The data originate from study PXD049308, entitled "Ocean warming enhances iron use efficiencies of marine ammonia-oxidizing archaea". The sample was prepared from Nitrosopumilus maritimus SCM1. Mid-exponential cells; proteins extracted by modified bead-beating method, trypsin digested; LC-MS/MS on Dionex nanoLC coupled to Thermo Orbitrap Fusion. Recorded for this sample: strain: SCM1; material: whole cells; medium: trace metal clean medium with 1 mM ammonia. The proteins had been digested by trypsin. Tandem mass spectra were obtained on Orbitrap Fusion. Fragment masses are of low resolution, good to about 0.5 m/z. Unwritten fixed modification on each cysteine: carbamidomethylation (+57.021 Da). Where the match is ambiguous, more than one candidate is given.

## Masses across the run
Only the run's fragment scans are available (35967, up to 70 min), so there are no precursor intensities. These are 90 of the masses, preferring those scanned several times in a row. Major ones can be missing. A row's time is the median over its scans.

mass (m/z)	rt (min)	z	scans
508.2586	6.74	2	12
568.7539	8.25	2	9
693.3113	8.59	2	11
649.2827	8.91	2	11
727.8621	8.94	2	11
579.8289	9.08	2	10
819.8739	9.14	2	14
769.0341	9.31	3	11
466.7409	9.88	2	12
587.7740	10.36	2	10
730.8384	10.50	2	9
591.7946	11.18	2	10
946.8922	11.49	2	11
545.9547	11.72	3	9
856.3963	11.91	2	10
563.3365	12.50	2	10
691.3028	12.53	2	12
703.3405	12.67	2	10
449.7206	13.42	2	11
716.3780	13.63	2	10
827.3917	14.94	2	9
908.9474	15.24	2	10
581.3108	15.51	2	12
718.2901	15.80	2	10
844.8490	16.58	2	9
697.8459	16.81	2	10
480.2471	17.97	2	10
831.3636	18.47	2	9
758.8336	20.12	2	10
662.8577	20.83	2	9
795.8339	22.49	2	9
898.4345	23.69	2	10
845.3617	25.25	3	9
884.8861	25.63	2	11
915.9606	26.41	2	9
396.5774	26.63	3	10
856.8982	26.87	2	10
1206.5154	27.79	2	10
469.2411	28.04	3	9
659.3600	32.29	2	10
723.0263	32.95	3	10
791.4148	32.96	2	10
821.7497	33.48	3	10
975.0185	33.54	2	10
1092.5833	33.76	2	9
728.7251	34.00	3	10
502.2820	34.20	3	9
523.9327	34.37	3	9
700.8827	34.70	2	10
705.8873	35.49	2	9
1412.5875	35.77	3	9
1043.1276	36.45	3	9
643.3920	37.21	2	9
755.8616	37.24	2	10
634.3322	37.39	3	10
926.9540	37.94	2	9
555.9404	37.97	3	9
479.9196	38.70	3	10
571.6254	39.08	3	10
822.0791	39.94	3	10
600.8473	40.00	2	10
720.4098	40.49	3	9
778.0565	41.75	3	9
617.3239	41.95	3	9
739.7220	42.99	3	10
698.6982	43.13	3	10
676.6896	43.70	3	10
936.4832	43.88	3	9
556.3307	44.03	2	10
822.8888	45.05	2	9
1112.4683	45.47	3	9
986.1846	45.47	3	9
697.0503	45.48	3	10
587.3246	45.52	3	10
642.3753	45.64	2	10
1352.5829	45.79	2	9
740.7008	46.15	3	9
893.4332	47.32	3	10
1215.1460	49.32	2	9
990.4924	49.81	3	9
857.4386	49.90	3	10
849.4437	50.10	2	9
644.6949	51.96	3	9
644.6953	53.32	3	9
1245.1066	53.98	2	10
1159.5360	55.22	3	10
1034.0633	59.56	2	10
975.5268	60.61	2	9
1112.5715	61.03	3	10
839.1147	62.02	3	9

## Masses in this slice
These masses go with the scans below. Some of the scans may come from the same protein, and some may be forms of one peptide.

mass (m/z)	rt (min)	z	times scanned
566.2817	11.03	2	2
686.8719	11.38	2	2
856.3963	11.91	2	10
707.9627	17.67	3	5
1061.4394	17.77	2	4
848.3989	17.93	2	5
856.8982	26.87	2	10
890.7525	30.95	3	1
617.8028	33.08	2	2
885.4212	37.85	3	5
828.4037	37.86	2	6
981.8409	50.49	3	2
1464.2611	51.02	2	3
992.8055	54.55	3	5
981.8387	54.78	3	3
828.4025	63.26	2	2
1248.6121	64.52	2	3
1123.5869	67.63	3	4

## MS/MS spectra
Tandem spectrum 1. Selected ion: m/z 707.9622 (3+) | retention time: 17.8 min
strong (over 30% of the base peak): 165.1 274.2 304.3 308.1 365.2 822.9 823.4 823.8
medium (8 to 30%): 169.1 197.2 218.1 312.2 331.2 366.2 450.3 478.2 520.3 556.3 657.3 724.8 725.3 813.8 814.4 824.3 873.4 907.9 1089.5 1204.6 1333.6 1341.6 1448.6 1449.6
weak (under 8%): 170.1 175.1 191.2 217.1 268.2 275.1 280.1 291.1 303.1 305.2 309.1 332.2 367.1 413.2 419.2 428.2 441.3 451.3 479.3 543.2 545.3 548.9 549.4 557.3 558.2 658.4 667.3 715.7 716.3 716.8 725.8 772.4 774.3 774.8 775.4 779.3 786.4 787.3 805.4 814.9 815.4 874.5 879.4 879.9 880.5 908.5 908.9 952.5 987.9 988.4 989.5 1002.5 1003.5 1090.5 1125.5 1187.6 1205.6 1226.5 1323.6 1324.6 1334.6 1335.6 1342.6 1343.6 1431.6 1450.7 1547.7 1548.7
Candidate: FCGLPVDEDSESEHTDER, 0.99
From: Flavodoxin (Nmar_1356, A9A2L3)
Fragment assignments: 175.1 = y1 +R, 304.3 = y2 +E, 419.2 = y3 +D, 520.3 = y4 +T, 657.3 = y5 +H, 786.4 = y6 +E, 873.4 = y7 +S, 1002.5 = y8 +E, 1089.5 = y9 +S, 545.3 = y9(2+), 1204.6 = y10 +D, 1333.6 = y11 +E, 667.3 = y11(2+), 1448.6 = y12 +D, 724.8 = y12(2+), 1547.7 = y13 +V, 774.3 = y13(2+), 822.9 = y14(2+) +P, 879.4 = y15(2+) +L, 907.9 = y16(2+) +G, 987.9 = y17(2+) +C, 308.1 = b2 +FC, 365.2 = b3 +G, 478.2 = b4 +L, 1431.6 = y12-NH3, 813.8 = y14-H2O(2+), 280.1 = a2, 450.3 = a4, 366.2 = b3 isotope, 479.3 = b4 isotope, 787.3 = y6 isotope, 874.5 = y7 isotope, 1003.5 = y8 isotope, 1090.5 = y9 isotope, 1205.6 = y10 isotope, 1334.6 = y11 isotope, 1449.6 = y12 isotope, 1548.7 = y13 isotope

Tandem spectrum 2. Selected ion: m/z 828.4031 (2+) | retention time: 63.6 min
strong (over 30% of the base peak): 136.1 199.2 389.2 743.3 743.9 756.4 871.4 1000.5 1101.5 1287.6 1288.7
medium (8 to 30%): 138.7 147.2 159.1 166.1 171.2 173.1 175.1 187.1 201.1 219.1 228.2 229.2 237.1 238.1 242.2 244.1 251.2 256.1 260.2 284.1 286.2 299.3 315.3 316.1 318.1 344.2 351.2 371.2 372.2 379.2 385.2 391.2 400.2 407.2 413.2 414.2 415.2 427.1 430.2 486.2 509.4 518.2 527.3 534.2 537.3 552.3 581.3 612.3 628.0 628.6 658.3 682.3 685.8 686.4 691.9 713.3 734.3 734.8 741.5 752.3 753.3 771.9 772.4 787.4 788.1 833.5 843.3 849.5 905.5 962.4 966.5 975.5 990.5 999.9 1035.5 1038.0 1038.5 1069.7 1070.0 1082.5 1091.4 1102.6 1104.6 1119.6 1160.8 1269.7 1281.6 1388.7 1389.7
Candidate: IGPTWTEDGFYEIK, 0.99
From: PEFG-CTERM sorting domain-containing protein (Nmar_0344, A9A456)
Fragment assignments: 147.2 = y1 +K, 260.2 = y2 +I, 389.2 = y3 +E, 552.3 = y4 +Y, 756.4 = y6 +GF, 871.4 = y7 +D, 1000.5 = y8 +E, 1101.5 = y9 +T, 1287.6 = y10 +W, 1388.7 = y11 +T, 743.3 = y12(2+) +P, 771.9 = y13(2+) +G, 171.2 = b2 +IG, 1104.6 = b10, 242.2 = y2-H2O, 371.2 = y3-H2O, 372.2 = y3-NH3, 351.2 = b4-H2O, 537.3 = b5-H2O, 527.3 = a5, 136.1 = Y immonium, 159.1 = W immonium, 1102.6 = y9 isotope, 1288.7 = y10 isotope, 1389.7 = y11 isotope

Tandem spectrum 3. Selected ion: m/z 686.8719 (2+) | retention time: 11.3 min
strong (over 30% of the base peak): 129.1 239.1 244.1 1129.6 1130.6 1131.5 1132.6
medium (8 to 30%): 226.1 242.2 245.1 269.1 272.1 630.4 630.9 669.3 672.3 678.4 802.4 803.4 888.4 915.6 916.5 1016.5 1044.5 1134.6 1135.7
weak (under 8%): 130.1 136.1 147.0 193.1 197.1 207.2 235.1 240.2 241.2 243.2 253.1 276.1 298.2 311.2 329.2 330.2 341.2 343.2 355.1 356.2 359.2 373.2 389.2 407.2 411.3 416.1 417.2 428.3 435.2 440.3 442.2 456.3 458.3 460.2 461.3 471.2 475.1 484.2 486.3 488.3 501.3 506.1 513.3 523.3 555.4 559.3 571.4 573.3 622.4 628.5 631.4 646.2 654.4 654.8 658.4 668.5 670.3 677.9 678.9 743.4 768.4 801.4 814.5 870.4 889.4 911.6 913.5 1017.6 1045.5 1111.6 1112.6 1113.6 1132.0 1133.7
Candidate: IKSELGDAVTDPK, 0.99
From: Flavodoxin (Nmar_1356, A9A2L3)
Fragment assignments: 147.0 = y1 +K, 244.1 = y2 +P, 359.2 = y3 +D, 460.2 = y4 +T, 559.3 = y5 +V, 630.4 = y6 +A, 802.4 = y8 +GD, 915.6 = y9 +L, 1044.5 = y10 +E, 1131.5 = y11 +S, 242.2 = b2 +IK, 329.2 = b3 +S, 458.3 = b4 +E, 571.4 = b5 +L, 628.5 = b6 +G, 743.4 = b7 +D, 814.5 = b8 +A, 913.5 = b9 +V, 1129.6 = b11 +TD, 129.1 = y1-H2O, 226.1 = y2-H2O, 341.2 = y3-H2O, 442.2 = y4-H2O, 311.2 = b3-H2O, 440.3 = b4-H2O, 1111.6 = b11-H2O, 803.4 = y8 isotope, 916.5 = y9 isotope, 1045.5 = y10 isotope, 1130.6 = b11 isotope

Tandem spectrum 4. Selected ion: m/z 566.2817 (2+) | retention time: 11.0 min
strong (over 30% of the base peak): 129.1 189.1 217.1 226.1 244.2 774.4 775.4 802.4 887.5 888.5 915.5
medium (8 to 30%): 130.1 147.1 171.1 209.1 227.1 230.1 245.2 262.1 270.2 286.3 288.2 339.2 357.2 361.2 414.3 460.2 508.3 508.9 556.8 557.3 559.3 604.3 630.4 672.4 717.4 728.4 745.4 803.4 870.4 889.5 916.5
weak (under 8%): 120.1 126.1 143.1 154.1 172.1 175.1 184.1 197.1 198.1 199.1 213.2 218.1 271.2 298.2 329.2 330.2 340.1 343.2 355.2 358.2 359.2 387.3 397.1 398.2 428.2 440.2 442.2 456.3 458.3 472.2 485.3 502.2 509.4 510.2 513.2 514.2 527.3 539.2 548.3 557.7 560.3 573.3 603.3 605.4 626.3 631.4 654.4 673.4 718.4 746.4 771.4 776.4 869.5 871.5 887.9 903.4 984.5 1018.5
Relative to scan 3, the neutral mass is about 241.18 Da lighter. Recurring here: scan 3's y1, y2, y4, y5, y6, y8 and y9. Shifted by that mass: that scan's b4 to 217.1 (b2 here), b5 to 330.2 (b3 here), b6 to 387.3 (b4 here), b7 to 502.2 (b5 here), b8 to 573.3 (b6 here).
Candidate: SELGDAVTDPK, 0.99
From: Flavodoxin (Nmar_1356, A9A2L3)
Fragment assignments: 147.1 = y1 +K, 244.2 = y2 +P, 460.2 = y4 +TD, 559.3 = y5 +V, 630.4 = y6 +A, 745.4 = y7 +D, 802.4 = y8 +G, 915.5 = y9 +L, 458.3 = y9(2+), 217.1 = b2 +SE, 330.2 = b3 +L, 387.3 = b4 +G, 502.2 = b5 +D, 573.3 = b6 +A, 672.4 = b7 +V, 129.1 = y1-H2O, 226.1 = y2-H2O, 442.2 = y4-H2O, 728.4 = y7-NH3, 199.1 = b2-H2O, 654.4 = b7-H2O, 870.4 = b9-H2O, 189.1 = a2, 557.3 = precursor-H2O(2+), 631.4 = y6 isotope, 673.4 = b7 isotope, 746.4 = y7 isotope, 803.4 = y8 isotope, 871.5 = b9-H2O isotope, 916.5 = y9 isotope

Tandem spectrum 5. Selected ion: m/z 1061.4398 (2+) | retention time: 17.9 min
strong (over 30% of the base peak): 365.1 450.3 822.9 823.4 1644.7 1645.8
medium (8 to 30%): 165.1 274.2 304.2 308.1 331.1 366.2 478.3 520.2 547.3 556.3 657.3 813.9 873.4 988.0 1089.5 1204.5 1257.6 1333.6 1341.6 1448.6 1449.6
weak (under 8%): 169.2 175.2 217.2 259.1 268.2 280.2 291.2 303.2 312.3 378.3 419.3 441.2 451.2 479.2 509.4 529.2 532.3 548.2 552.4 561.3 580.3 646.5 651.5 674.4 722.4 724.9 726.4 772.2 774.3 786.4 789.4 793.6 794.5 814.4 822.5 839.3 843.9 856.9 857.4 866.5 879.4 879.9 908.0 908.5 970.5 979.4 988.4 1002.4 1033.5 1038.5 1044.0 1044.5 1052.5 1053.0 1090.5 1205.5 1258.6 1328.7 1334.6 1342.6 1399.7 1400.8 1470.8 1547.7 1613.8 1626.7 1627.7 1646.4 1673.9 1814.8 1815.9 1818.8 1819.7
Same neutral mass as scan 1, at another charge and at about the same time. Shared peaks include that scan's y11, y12, y12(2+), y13, y14(2+), y15(2+), y16(2+) and y17(2+).
Candidate: FCGLPVDEDSESEHTDER, 0.99
From: Flavodoxin (Nmar_1356, A9A2L3)
Fragment assignments: 175.2 = y1 +R, 304.2 = y2 +E, 419.3 = y3 +D, 520.2 = y4 +T, 657.3 = y5 +H, 786.4 = y6 +E, 873.4 = y7 +S, 1002.4 = y8 +E, 1089.5 = y9 +S, 1204.5 = y10 +D, 1333.6 = y11 +E, 1448.6 = y12 +D, 724.9 = y12(2+), 1547.7 = y13 +V, 1644.7 = y14 +P, 822.9 = y14(2+), 879.4 = y15(2+) +L, 1814.8 = y16 +G, 908.0 = y16(2+), 988.0 = y17(2+) +C, 308.1 = b2 +FC, 365.1 = b3 +G, 478.3 = b4 +L, 674.4 = b6 +PV, 789.4 = b7 +D, 1033.5 = b9 +ED, 1818.8 = b16, 1626.7 = y14-H2O, 1627.7 = y14-NH3, 813.9 = y14-H2O(2+), 280.2 = a2, 450.3 = a4, 547.3 = a5, 646.5 = a6, 1052.5 = precursor-H2O(2+), 366.2 = b3 isotope, 479.2 = b4 isotope, 1090.5 = y9 isotope, 1205.5 = y10 isotope, 1334.6 = y11 isotope, 1449.6 = y12 isotope, 1645.8 = y14 isotope, 1815.9 = y16 isotope, 1819.7 = b16 isotope

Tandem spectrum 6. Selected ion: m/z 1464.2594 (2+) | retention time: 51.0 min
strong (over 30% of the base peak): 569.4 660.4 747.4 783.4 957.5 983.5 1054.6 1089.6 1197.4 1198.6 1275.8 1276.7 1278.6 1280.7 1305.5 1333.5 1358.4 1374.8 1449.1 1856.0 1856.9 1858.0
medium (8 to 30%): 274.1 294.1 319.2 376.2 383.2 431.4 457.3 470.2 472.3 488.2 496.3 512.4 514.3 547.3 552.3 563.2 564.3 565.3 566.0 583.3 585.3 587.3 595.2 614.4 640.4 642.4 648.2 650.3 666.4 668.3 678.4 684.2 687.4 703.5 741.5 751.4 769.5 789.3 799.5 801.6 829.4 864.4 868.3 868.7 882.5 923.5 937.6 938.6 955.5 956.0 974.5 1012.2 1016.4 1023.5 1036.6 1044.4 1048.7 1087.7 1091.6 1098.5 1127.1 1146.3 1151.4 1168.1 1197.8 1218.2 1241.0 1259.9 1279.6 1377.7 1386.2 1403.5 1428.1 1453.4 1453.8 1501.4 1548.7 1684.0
Candidate: VSADITLTVTAPNGNVVSVDQVSPMLDGK, 0.90
From: PEFG-CTERM sorting domain-containing protein (Nmar_0344, A9A456)
Fragment assignments: 319.2 = y3 +DGK, 563.2 = y5 +ML, 660.4 = y6 +P, 747.4 = y7 +S, 974.5 = y9 +QV, 1089.6 = y10 +D, 1275.8 = y12 +SV, 1374.8 = y13 +V, 1856.0 = y18, 1278.6 = y25(2+), 587.3 = b6, 801.6 = b8 +LT, 642.4 = y6-H2O, 957.5 = y9-NH3, 569.4 = b6-H2O, 783.4 = b8-H2O, 882.5 = b9-H2O, 983.5 = b10-H2O, 1054.6 = b11-H2O, 1276.7 = y12 isotope, 1856.9 = y18 isotope

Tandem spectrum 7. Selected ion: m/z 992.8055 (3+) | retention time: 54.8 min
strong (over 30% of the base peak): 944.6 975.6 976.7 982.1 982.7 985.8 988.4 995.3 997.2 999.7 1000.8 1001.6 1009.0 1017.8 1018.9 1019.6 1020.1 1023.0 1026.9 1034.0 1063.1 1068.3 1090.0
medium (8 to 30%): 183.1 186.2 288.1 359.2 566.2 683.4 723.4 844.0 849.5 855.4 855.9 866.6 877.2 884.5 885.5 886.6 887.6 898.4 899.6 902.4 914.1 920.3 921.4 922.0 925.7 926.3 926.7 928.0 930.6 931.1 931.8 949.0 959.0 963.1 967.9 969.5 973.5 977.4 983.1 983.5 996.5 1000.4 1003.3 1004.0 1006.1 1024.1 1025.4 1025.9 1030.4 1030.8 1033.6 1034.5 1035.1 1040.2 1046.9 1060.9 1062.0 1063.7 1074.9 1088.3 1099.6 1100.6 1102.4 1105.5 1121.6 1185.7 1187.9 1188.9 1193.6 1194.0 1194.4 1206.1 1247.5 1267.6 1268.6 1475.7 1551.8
Candidate: GKPVAICGLGDAAGYADNFVDAMEELHR, 0.90
From: Flavodoxin (Nmar_1356, A9A2L3)
Fragment assignments: 683.4 = y5, 1000.4 = y8 +DAM, 1099.6 = y9 +V, 1475.7 = y12 +DNF, 855.4 = y14(2+) +YA, 1206.1 = y22(2+), 186.2 = b2 +GK, 566.2 = b6, 1267.6 = b14, 983.5 = y8-NH3, 1121.6 = b12-H2O, 1193.6 = b13-NH3, 930.6 = b19-H2O(2+), 1100.6 = y9 isotope, 1268.6 = b14 isotope

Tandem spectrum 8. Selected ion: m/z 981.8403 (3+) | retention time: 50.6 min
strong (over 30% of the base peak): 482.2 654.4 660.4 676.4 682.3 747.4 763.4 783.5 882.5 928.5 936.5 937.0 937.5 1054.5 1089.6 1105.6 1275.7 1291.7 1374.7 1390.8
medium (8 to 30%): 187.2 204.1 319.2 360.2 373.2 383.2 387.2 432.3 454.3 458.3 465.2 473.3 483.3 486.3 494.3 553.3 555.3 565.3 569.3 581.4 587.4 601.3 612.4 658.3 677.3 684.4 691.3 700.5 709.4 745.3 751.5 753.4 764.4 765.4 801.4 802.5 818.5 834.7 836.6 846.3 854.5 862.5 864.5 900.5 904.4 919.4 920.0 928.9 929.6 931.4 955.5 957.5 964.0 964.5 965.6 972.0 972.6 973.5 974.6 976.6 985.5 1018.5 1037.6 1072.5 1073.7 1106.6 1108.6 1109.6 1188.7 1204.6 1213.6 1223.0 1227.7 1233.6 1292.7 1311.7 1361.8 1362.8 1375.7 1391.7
Compared with scan 6, this peptide measures about 15.99 Da heavier. Shared peaks include scan 6's b6, b8 and y3. Moved by the same mass: that scan's y6 to 676.4, y7 to 763.4, y10 to 1105.6, y12 to 1291.7, y13 to 1390.8.
Candidate: VSADITLTVTAPNGNVVSVDQVSPM[Oxidation]LDGK, 0.99
From: PEFG-CTERM sorting domain-containing protein (Nmar_0344, A9A456)
Fragment assignments: 204.1 = y2 +GK, 319.2 = y3 +D, 432.3 = y4 +L, 676.4 = y6 +PM[Oxidation], 763.4 = y7 +S, 862.5 = y8 +V, 1105.6 = y10 +DQ, 553.3 = y10(2+), 1204.6 = y11 +V, 1291.7 = y12 +S, 1390.8 = y13 +V, 936.5 = y18(2+), 972.0 = y19(2+) +A, 373.2 = b4, 486.3 = b5 +I, 587.4 = b6 +T, 700.5 = b7 +L, 801.4 = b8 +T, 900.5 = b9 +V, 920.0 = b19(2+), 569.3 = b6-H2O, 783.5 = b8-H2O, 882.5 = b9-H2O, 458.3 = a5, 745.3 = y14(2+) or y7-H2O, 1072.5 = b11 or y21(2+), 677.3 = y6 isotope, 764.4 = y7 isotope, 1106.6 = y10 isotope, 1292.7 = y12 isotope, 1391.7 = y13 isotope

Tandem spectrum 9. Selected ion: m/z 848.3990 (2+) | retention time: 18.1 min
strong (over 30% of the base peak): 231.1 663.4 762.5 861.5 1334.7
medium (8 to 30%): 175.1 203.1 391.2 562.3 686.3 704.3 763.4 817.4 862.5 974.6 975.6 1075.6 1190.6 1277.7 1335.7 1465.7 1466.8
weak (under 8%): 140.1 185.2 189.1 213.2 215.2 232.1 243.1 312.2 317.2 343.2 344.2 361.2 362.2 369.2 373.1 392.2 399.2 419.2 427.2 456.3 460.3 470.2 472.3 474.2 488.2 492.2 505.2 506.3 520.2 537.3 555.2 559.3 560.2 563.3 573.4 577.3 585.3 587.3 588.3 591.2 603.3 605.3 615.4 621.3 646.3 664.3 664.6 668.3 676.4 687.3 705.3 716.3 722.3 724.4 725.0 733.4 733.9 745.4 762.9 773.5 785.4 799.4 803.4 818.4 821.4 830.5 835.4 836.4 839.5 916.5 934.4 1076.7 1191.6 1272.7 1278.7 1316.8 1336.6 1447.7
Candidate: TEMGSDTIVVTGNTDR, 0.99
From: PEFG-CTERM sorting domain-containing protein (Nmar_0344, A9A456)
Fragment assignments: 175.1 = y1 +R, 505.2 = y4 +NTD, 562.3 = y5 +G, 663.4 = y6 +T, 762.5 = y7 +V, 861.5 = y8 +V, 974.6 = y9 +I, 1075.6 = y10 +T, 1190.6 = y11 +D, 1277.7 = y12 +S, 1334.7 = y13 +G, 1465.7 = y14 +M, 733.4 = y14(2+), 231.1 = b2 +TE, 362.2 = b3 +M, 419.2 = b4 +G, 506.3 = b5 +S, 621.3 = b6 +D, 722.3 = b7 +T, 835.4 = b8 +I, 934.4 = b9 +V, 1191.6 = b12 +VTG, 646.3 = y6-NH3, 1316.8 = y13-H2O, 1447.7 = y14-H2O, 213.2 = b2-H2O, 603.3 = b6-H2O, 704.3 = b7-H2O, 817.4 = b8-H2O, 916.5 = b9-H2O, 203.1 = a2, 391.2 = y3 or a4, 839.5 = precursor-H2O(2+), 563.3 = y5 isotope, 664.3 = y6 isotope, 818.4 = b8-H2O isotope, 836.4 = b8 isotope, 862.5 = y8 isotope, 975.6 = y9 isotope, 1076.7 = y10 isotope, 1278.7 = y12 isotope, 1335.7 = y13 isotope, 1466.8 = y14 isotope

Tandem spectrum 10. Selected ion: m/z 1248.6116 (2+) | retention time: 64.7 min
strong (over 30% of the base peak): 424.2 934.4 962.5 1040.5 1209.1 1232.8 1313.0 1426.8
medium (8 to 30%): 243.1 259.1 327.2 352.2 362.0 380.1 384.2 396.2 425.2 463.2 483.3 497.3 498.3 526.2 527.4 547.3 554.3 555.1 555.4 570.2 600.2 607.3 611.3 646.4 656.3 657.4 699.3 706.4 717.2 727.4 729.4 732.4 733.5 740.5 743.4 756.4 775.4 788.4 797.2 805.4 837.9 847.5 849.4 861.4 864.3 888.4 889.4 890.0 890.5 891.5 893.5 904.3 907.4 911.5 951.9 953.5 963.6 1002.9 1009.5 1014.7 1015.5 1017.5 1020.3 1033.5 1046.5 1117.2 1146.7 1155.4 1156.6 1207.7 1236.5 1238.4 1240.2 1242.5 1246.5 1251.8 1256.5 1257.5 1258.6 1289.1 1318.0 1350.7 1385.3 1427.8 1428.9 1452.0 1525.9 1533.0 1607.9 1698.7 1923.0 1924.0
Candidate: AQQGSAALYTMEVLVEVNGGMAEK, 0.90
From: PEFG-CTERM sorting domain-containing protein (Nmar_0344, A9A456)
Fragment assignments: 706.4 = y7, 805.4 = y8 +V, 934.4 = y9 +E, 1033.5 = y10 +V, 1146.7 = y11 +L, 727.4 = b8, 1251.8 = b12, 1350.7 = b13 +V, 259.1 = y2-NH3, 788.4 = y8-NH3, 526.2 = b6-NH3, 699.3 = a8

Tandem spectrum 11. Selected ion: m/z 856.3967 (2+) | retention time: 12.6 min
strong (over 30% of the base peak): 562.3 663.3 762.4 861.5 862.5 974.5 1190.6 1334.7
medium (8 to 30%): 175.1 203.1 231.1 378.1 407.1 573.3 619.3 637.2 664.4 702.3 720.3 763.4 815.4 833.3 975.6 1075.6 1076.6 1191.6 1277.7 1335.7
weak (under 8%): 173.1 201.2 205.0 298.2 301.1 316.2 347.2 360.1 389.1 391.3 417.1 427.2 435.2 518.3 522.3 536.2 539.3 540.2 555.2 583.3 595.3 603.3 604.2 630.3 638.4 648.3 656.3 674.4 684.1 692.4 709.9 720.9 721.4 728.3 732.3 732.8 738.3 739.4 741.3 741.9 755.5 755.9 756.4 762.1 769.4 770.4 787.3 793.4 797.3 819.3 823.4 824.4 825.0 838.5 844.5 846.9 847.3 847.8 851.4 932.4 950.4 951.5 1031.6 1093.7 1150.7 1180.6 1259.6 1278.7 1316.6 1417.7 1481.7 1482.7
Relative to scan 9, the neutral mass is about 16.00 Da heavier. Recurring here: scan 9's y6, y7, y8, y9, y10, y11, y12 and y13. Shifted by that mass: scan 9's b3 to 378.1, b4 to 435.2, b5 to 522.3, b6 to 637.2, b7 to 738.3.
Candidate: TEM[Oxidation]GSDTIVVTGNTDR, 0.99
From: PEFG-CTERM sorting domain-containing protein (Nmar_0344, A9A456)
Fragment assignments: 175.1 = y1 +R, 391.3 = y3 +TD, 562.3 = y5 +GN, 663.3 = y6 +T, 762.4 = y7 +V, 861.5 = y8 +V, 974.5 = y9 +I, 1075.6 = y10 +T, 1190.6 = y11 +D, 1277.7 = y12 +S, 1334.7 = y13 +G, 1481.7 = y14 +M[Oxidation], 231.1 = b2 +TE, 378.1 = b3 +M[Oxidation], 435.2 = b4 +G, 522.3 = b5 +S, 637.2 = b6 +D, 738.3 = b7 +T, 851.4 = b8 +I, 950.4 = b9 +V, 1150.7 = b11 +VT, 844.5 = y8-NH3, 1259.6 = y12-H2O, 1316.6 = y13-H2O, 360.1 = b3-H2O, 417.1 = b4-H2O, 619.3 = b6-H2O, 720.3 = b7-H2O, 833.3 = b8-H2O, 932.4 = b9-H2O, 1031.6 = b10-H2O, 203.1 = a2, 407.1 = a4, 638.4 = b6 isotope, 664.4 = y6 isotope, 763.4 = y7 isotope, 862.5 = y8 isotope, 951.5 = b9 isotope, 975.6 = y9 isotope, 1076.6 = y10 isotope, 1191.6 = y11 isotope, 1278.7 = y12 isotope, 1335.7 = y13 isotope

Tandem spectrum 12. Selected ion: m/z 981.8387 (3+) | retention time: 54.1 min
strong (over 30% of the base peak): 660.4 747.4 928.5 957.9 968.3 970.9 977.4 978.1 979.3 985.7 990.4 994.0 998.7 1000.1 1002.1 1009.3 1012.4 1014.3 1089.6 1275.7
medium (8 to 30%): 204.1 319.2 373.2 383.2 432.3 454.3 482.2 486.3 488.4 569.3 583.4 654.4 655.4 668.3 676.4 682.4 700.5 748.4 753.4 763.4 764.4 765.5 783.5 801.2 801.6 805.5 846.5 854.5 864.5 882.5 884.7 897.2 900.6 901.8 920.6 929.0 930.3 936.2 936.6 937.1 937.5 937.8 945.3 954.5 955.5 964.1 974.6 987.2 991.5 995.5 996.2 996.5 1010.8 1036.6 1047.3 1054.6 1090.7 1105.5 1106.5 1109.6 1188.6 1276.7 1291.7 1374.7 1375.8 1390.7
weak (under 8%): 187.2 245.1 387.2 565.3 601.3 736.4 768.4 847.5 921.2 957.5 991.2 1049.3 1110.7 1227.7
Same precursor as scan 8, but 4 min later. Recurring here: that scan's y3, y4, y6, y7, y10, y12, y13 and y18(2+).
Candidate: VSADITLTVTAPNGNVVSVDQVSPM[Oxidation]LDGK, 0.85 or VSADITLTVTAP[Oxidation]NGNVVSVDQVSPMLDGK, 0.10
From: PEFG-CTERM sorting domain-containing protein (Nmar_0344, A9A456)
Fragment assignments for the leading candidate: 204.1 = y2 +GK, 319.2 = y3 +D, 432.3 = y4 +L, 676.4 = y6 +PM[Oxidation], 763.4 = y7 +S, 990.4 = y9 +QV, 1105.5 = y10 +D, 1291.7 = y12 +SV, 1390.7 = y13 +V, 936.6 = y18(2+), 373.2 = b4, 486.3 = b5 +I, 700.5 = b7 +TL, 801.6 = b8 +T, 900.6 = b9 +V, 977.4 = b20(2+), 736.4 = y14-H2O(2+), 569.3 = b6-H2O, 682.4 = b7-H2O, 783.5 = b8-H2O, 882.5 = b9-H2O, 1054.6 = b11-H2O, 768.4 = b16-H2O(2+), 764.4 = y7 isotope, 991.2 = y9 isotope, 1106.5 = y10 isotope

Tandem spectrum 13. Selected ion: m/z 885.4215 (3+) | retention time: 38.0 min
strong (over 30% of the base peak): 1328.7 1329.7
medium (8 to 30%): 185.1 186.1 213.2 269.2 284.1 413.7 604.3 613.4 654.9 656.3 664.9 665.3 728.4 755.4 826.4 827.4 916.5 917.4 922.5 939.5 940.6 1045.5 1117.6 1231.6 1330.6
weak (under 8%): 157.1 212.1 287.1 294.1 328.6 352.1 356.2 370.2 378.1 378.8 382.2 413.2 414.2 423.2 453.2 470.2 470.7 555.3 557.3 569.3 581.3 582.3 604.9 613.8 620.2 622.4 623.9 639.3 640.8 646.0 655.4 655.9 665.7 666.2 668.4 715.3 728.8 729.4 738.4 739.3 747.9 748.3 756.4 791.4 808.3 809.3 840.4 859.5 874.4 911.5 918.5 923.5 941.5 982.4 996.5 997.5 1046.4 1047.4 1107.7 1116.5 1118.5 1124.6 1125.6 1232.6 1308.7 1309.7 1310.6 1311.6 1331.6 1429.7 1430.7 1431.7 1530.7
Candidate: SPSGNNVVAIGQTTPDAEGMFGTEFK, 0.98
From: PEFG-CTERM sorting domain-containing protein (Nmar_0344, A9A456)
Fragment assignments: 423.2 = y3 +EFK, 581.3 = y5 +GT, 728.4 = y6 +F, 859.5 = y7 +M, 916.5 = y8 +G, 1045.5 = y9 +E, 1231.6 = y11 +DA, 1328.7 = y12 +P, 664.9 = y12(2+), 1429.7 = y13 +T, 715.3 = y13(2+), 1530.7 = y14 +T, 185.1 = b2 +SP, 557.3 = b6, 656.3 = b7 +V, 755.4 = b8 +V, 826.4 = b9 +A, 413.7 = b9(2+), 939.5 = b10 +I, 996.5 = b11 +G, 1124.6 = b12 +Q, 613.4 = b13(2+) +T, 639.3 = b7-NH3, 738.4 = b8-NH3, 922.5 = b10-NH3, 604.3 = b13-H2O(2+), 1308.7 = b14-H2O, 654.9 = b14-H2O(2+), 157.1 = a2, 911.5 = a10, 582.3 = y5 isotope, 756.4 = b8 isotope, 827.4 = b9 isotope, 917.4 = y8 isotope, 923.5 = b10-NH3 isotope, 940.6 = b10 isotope, 997.5 = b11 isotope, 1046.4 = y9 isotope, 1232.6 = y11 isotope, 1329.7 = y12 isotope, 1430.7 = y13 isotope

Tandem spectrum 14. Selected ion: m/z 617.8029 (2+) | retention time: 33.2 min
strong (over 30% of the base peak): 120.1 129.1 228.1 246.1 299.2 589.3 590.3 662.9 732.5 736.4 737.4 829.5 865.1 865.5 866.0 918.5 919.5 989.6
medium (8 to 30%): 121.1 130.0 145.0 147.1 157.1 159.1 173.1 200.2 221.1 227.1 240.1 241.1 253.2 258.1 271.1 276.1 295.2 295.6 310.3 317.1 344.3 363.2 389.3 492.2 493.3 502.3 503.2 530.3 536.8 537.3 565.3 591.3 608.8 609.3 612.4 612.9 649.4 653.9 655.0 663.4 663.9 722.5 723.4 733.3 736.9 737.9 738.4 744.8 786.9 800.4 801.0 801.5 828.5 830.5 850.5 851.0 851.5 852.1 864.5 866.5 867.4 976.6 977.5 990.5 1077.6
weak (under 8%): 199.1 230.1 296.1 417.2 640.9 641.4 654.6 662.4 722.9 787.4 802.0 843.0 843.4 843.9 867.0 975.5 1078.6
Candidate: SGTAWDDLLEK, 0.99
From: Flavodoxin (Nmar_1356, A9A2L3)
Fragment assignments: 147.1 = y1 +K, 276.1 = y2 +E, 389.3 = y3 +L, 502.3 = y4 +L, 732.5 = y6 +DD, 918.5 = y7 +W, 989.6 = y8 +A, 145.0 = b2 +SG, 246.1 = b3 +T, 317.1 = b4 +A, 129.1 = y1-H2O, 228.1 = b3-H2O, 299.2 = b4-H2O, 828.5 = b8-H2O, 608.8 = precursor-H2O(2+), 159.1 = W immonium, 919.5 = y7 isotope, 990.5 = y8 isotope

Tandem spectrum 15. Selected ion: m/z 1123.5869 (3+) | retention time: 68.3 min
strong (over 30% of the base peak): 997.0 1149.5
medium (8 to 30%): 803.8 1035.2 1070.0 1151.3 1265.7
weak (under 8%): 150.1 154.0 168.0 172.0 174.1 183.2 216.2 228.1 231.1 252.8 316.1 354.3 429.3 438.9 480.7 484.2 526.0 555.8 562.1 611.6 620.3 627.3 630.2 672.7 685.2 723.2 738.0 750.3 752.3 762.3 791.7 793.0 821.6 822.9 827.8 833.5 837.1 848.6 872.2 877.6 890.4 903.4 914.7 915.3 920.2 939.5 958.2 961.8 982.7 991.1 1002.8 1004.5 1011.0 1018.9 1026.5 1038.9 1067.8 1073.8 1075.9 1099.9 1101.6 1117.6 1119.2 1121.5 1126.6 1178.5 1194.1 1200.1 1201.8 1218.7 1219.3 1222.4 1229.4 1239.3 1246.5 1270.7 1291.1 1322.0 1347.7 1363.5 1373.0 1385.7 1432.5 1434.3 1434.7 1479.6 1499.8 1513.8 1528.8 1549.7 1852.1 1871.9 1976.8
Candidate: TAVTESSYSSDIFEPIKPVVTIDAGIEISTAK, 0.90
From: PEFG-CTERM sorting domain-containing protein (Nmar_0344, A9A456)
Fragment assignments: 1218.7 = y12, 1513.8 = y15 +PVV, 991.1 = y19(2+), 1222.4 = y23(2+), 1265.7 = y24(2+) +S, 1434.3 = y27(2+) +SSY, 630.2 = y6-H2O, 1201.8 = y12-NH3, 484.2 = b5-H2O

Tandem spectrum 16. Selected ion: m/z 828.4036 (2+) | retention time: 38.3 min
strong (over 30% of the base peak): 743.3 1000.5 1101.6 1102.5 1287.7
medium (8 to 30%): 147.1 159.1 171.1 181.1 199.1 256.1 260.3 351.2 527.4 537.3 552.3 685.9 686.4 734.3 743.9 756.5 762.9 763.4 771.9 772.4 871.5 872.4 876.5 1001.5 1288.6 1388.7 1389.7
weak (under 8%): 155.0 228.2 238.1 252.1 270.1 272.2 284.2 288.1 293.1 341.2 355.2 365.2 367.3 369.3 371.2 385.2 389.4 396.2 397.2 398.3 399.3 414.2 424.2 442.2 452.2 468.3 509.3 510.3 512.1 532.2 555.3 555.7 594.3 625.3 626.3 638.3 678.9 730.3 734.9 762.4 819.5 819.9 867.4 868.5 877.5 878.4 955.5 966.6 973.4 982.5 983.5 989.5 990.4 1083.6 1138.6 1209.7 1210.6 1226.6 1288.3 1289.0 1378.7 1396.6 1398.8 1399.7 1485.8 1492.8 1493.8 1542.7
The same precursor as scan 2, but 25 min earlier. Recurring here: that scan's y6, y7, y8, y9, y10, y11, y12(2+) and y13(2+).
Candidate: IGPTWTEDGFYEIK, 0.99
From: PEFG-CTERM sorting domain-containing protein (Nmar_0344, A9A456)
Fragment assignments: 147.1 = y1 +K, 260.3 = y2 +I, 389.4 = y3 +E, 552.3 = y4 +Y, 756.5 = y6 +GF, 871.5 = y7 +D, 1000.5 = y8 +E, 1101.6 = y9 +T, 1287.7 = y10 +W, 1388.7 = y11 +T, 1485.8 = y12 +P, 743.3 = y12(2+), 1542.7 = y13 +G, 771.9 = y13(2+), 171.1 = b2 +IG, 369.3 = b4 +PT, 555.3 = b5 +W, 1396.6 = b12, 371.2 = y3-H2O, 982.5 = y8-H2O, 1083.6 = y9-H2O, 685.9 = y11-H2O(2+), 734.3 = y12-H2O(2+), 762.9 = y13-H2O(2+), 351.2 = b4-H2O, 537.3 = b5-H2O, 638.3 = b6-H2O, 1378.7 = b12-H2O, 341.2 = a4, 527.4 = a5, 819.5 = precursor-H2O(2+), 159.1 = W immonium, 872.4 = y7 isotope, 1001.5 = y8 isotope, 1102.5 = y9 isotope, 1389.7 = y11 isotope

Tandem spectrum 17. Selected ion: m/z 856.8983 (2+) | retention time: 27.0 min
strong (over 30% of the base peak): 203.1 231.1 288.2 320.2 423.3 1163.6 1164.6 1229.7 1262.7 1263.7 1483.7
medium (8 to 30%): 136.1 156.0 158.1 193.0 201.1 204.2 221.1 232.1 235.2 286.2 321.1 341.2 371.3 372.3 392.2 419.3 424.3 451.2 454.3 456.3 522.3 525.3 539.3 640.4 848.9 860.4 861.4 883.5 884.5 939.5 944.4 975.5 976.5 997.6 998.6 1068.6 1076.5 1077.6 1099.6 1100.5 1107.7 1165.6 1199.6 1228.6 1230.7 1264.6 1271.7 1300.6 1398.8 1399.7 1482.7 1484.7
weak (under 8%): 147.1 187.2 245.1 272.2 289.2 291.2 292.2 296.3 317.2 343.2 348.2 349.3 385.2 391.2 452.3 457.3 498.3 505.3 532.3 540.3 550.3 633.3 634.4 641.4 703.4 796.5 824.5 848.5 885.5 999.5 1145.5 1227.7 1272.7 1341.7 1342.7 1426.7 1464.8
Candidate: MVGYVSTDGYTFTGSK, 0.98
From: Flavodoxin (Nmar_1356, A9A2L3)
Fragment assignments: 147.1 = y1 +K, 291.2 = y3 +GS, 392.2 = y4 +T, 539.3 = y5 +F, 640.4 = y6 +T, 860.4 = y8 +GY, 975.5 = y9 +D, 1076.5 = y10 +T, 1163.6 = y11 +S, 1262.7 = y12 +V, 1482.7 = y14 +GY, 231.1 = b2 +MV, 288.2 = b3 +G, 451.2 = b4 +Y, 550.3 = b5 +V, 1145.5 = y11-H2O, 1464.8 = y14-H2O, 532.3 = b5-H2O, 203.1 = a2, 423.3 = a4, 522.3 = a5 or y5-NH3, 136.1 = Y immonium, 452.3 = b4 isotope, 540.3 = y5 isotope, 861.4 = y8 isotope, 976.5 = y9 isotope, 1077.6 = y10 isotope, 1164.6 = y11 isotope, 1263.7 = y12 isotope

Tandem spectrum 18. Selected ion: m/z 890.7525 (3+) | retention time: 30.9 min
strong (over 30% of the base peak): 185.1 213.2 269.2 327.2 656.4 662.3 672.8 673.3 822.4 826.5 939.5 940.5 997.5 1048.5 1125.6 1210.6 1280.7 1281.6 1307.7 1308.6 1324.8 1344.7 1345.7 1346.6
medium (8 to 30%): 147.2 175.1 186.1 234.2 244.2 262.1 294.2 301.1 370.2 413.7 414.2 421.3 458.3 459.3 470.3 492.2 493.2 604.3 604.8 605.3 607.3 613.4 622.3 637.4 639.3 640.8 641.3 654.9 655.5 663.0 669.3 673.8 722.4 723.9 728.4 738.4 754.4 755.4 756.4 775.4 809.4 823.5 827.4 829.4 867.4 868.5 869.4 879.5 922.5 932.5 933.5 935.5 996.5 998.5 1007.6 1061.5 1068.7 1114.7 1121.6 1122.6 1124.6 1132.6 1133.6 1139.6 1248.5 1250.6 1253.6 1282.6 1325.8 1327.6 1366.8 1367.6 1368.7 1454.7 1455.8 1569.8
Against scan 13, this peptide measures about 15.99 Da heavier. Shared peaks include scan 13's b2, b7, b8, b9, b10, b11, b13(2+) and y6. Shifted by that mass, divided by the ion's charge: scan 13's y8 to 932.5, y9 to 1061.5, y12 to 1344.7, y12(2+) to 672.8.
Candidate: SPSGNNVVAIGQTTPDAEGM[Oxidation]FGTEFK, 0.99
From: PEFG-CTERM sorting domain-containing protein (Nmar_0344, A9A456)
Fragment assignments: 147.2 = y1 +K, 294.2 = y2 +F, 728.4 = y6, 932.5 = y8 +GM[Oxidation], 1061.5 = y9 +E, 1132.6 = y10 +A, 1344.7 = y12 +PD, 672.8 = y12(2+), 1114.7 = y21(2+), 185.1 = b2 +SP, 656.4 = b7, 755.4 = b8 +V, 826.5 = b9 +A, 939.5 = b10 +I, 996.5 = b11 +G, 613.4 = b13(2+) +QT, 1327.6 = y12-NH3, 639.3 = b7-NH3, 738.4 = b8-NH3, 809.4 = b9-NH3, 922.5 = b10-NH3, 654.9 = b14-H2O(2+), 1253.6 = b25-H2O(2+), 244.2 = a3, 1124.6 = b12 or b23(2+), 827.4 = b9 isotope, 940.5 = b10 isotope, 1345.7 = y12 isotope

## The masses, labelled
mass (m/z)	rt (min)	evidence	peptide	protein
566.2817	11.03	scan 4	SELGDAVTDPK	Flavodoxin (A9A2L3)
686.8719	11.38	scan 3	IKSELGDAVTDPK	Flavodoxin (A9A2L3)
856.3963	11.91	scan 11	TEM[Oxidation]GSDTIVVTGNTDR	PEFG-CTERM sorting domain-containing protein (A9A456)
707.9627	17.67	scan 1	FCGLPVDEDSESEHTDER	Flavodoxin (A9A2L3)
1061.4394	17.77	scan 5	FCGLPVDEDSESEHTDER	Flavodoxin (A9A2L3)
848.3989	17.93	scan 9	TEMGSDTIVVTGNTDR	PEFG-CTERM sorting domain-containing protein (A9A456)
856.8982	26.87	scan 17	MVGYVSTDGYTFTGSK	Flavodoxin (A9A2L3)
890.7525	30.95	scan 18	SPSGNNVVAIGQTTPDAEGM[Oxidation]FGTEFK	PEFG-CTERM sorting domain-containing protein (A9A456)
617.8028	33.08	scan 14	SGTAWDDLLEK	Flavodoxin (A9A2L3)
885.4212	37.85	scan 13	SPSGNNVVAIGQTTPDAEGMFGTEFK	PEFG-CTERM sorting domain-containing protein (A9A456)
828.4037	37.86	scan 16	IGPTWTEDGFYEIK	PEFG-CTERM sorting domain-containing protein (A9A456)
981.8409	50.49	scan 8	VSADITLTVTAPNGNVVSVDQVSPM[Oxidation]LDGK	PEFG-CTERM sorting domain-containing protein (A9A456)
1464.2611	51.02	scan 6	VSADITLTVTAPNGNVVSVDQVSPMLDGK	PEFG-CTERM sorting domain-containing protein (A9A456)
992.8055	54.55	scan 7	GKPVAICGLGDAAGYADNFVDAMEELHR	Flavodoxin (A9A2L3)
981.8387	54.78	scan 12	VSADITLTVTAPNGNVVSVDQVSPM[Oxidation]LDGK (site uncertain)	PEFG-CTERM sorting domain-containing protein (A9A456)
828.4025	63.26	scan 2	IGPTWTEDGFYEIK	PEFG-CTERM sorting domain-containing protein (A9A456)
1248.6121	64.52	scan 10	AQQGSAALYTMEVLVEVNGGMAEK	PEFG-CTERM sorting domain-containing protein (A9A456)
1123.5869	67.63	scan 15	TAVTESSYSSDIFEPIKPVVTIDAGIEISTAK	PEFG-CTERM sorting domain-containing protein (A9A456)

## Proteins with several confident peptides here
- Scans 1, 3, 4, 5, 7, 14 and 17: 6 peptides of Flavodoxin (Nmar_1356, A9A2L3). These scans cover residues 21-33, 67-77, 85-112, 121-136 and 143-160 of its 174 residues.
- Scans 2, 6, 8, 9, 10, 11, 12, 13, 15, 16 and 18: 6 peptides of PEFG-CTERM sorting domain-containing protein (Nmar_0344, A9A456). These scans cover residues 68-208 of its 285 residues.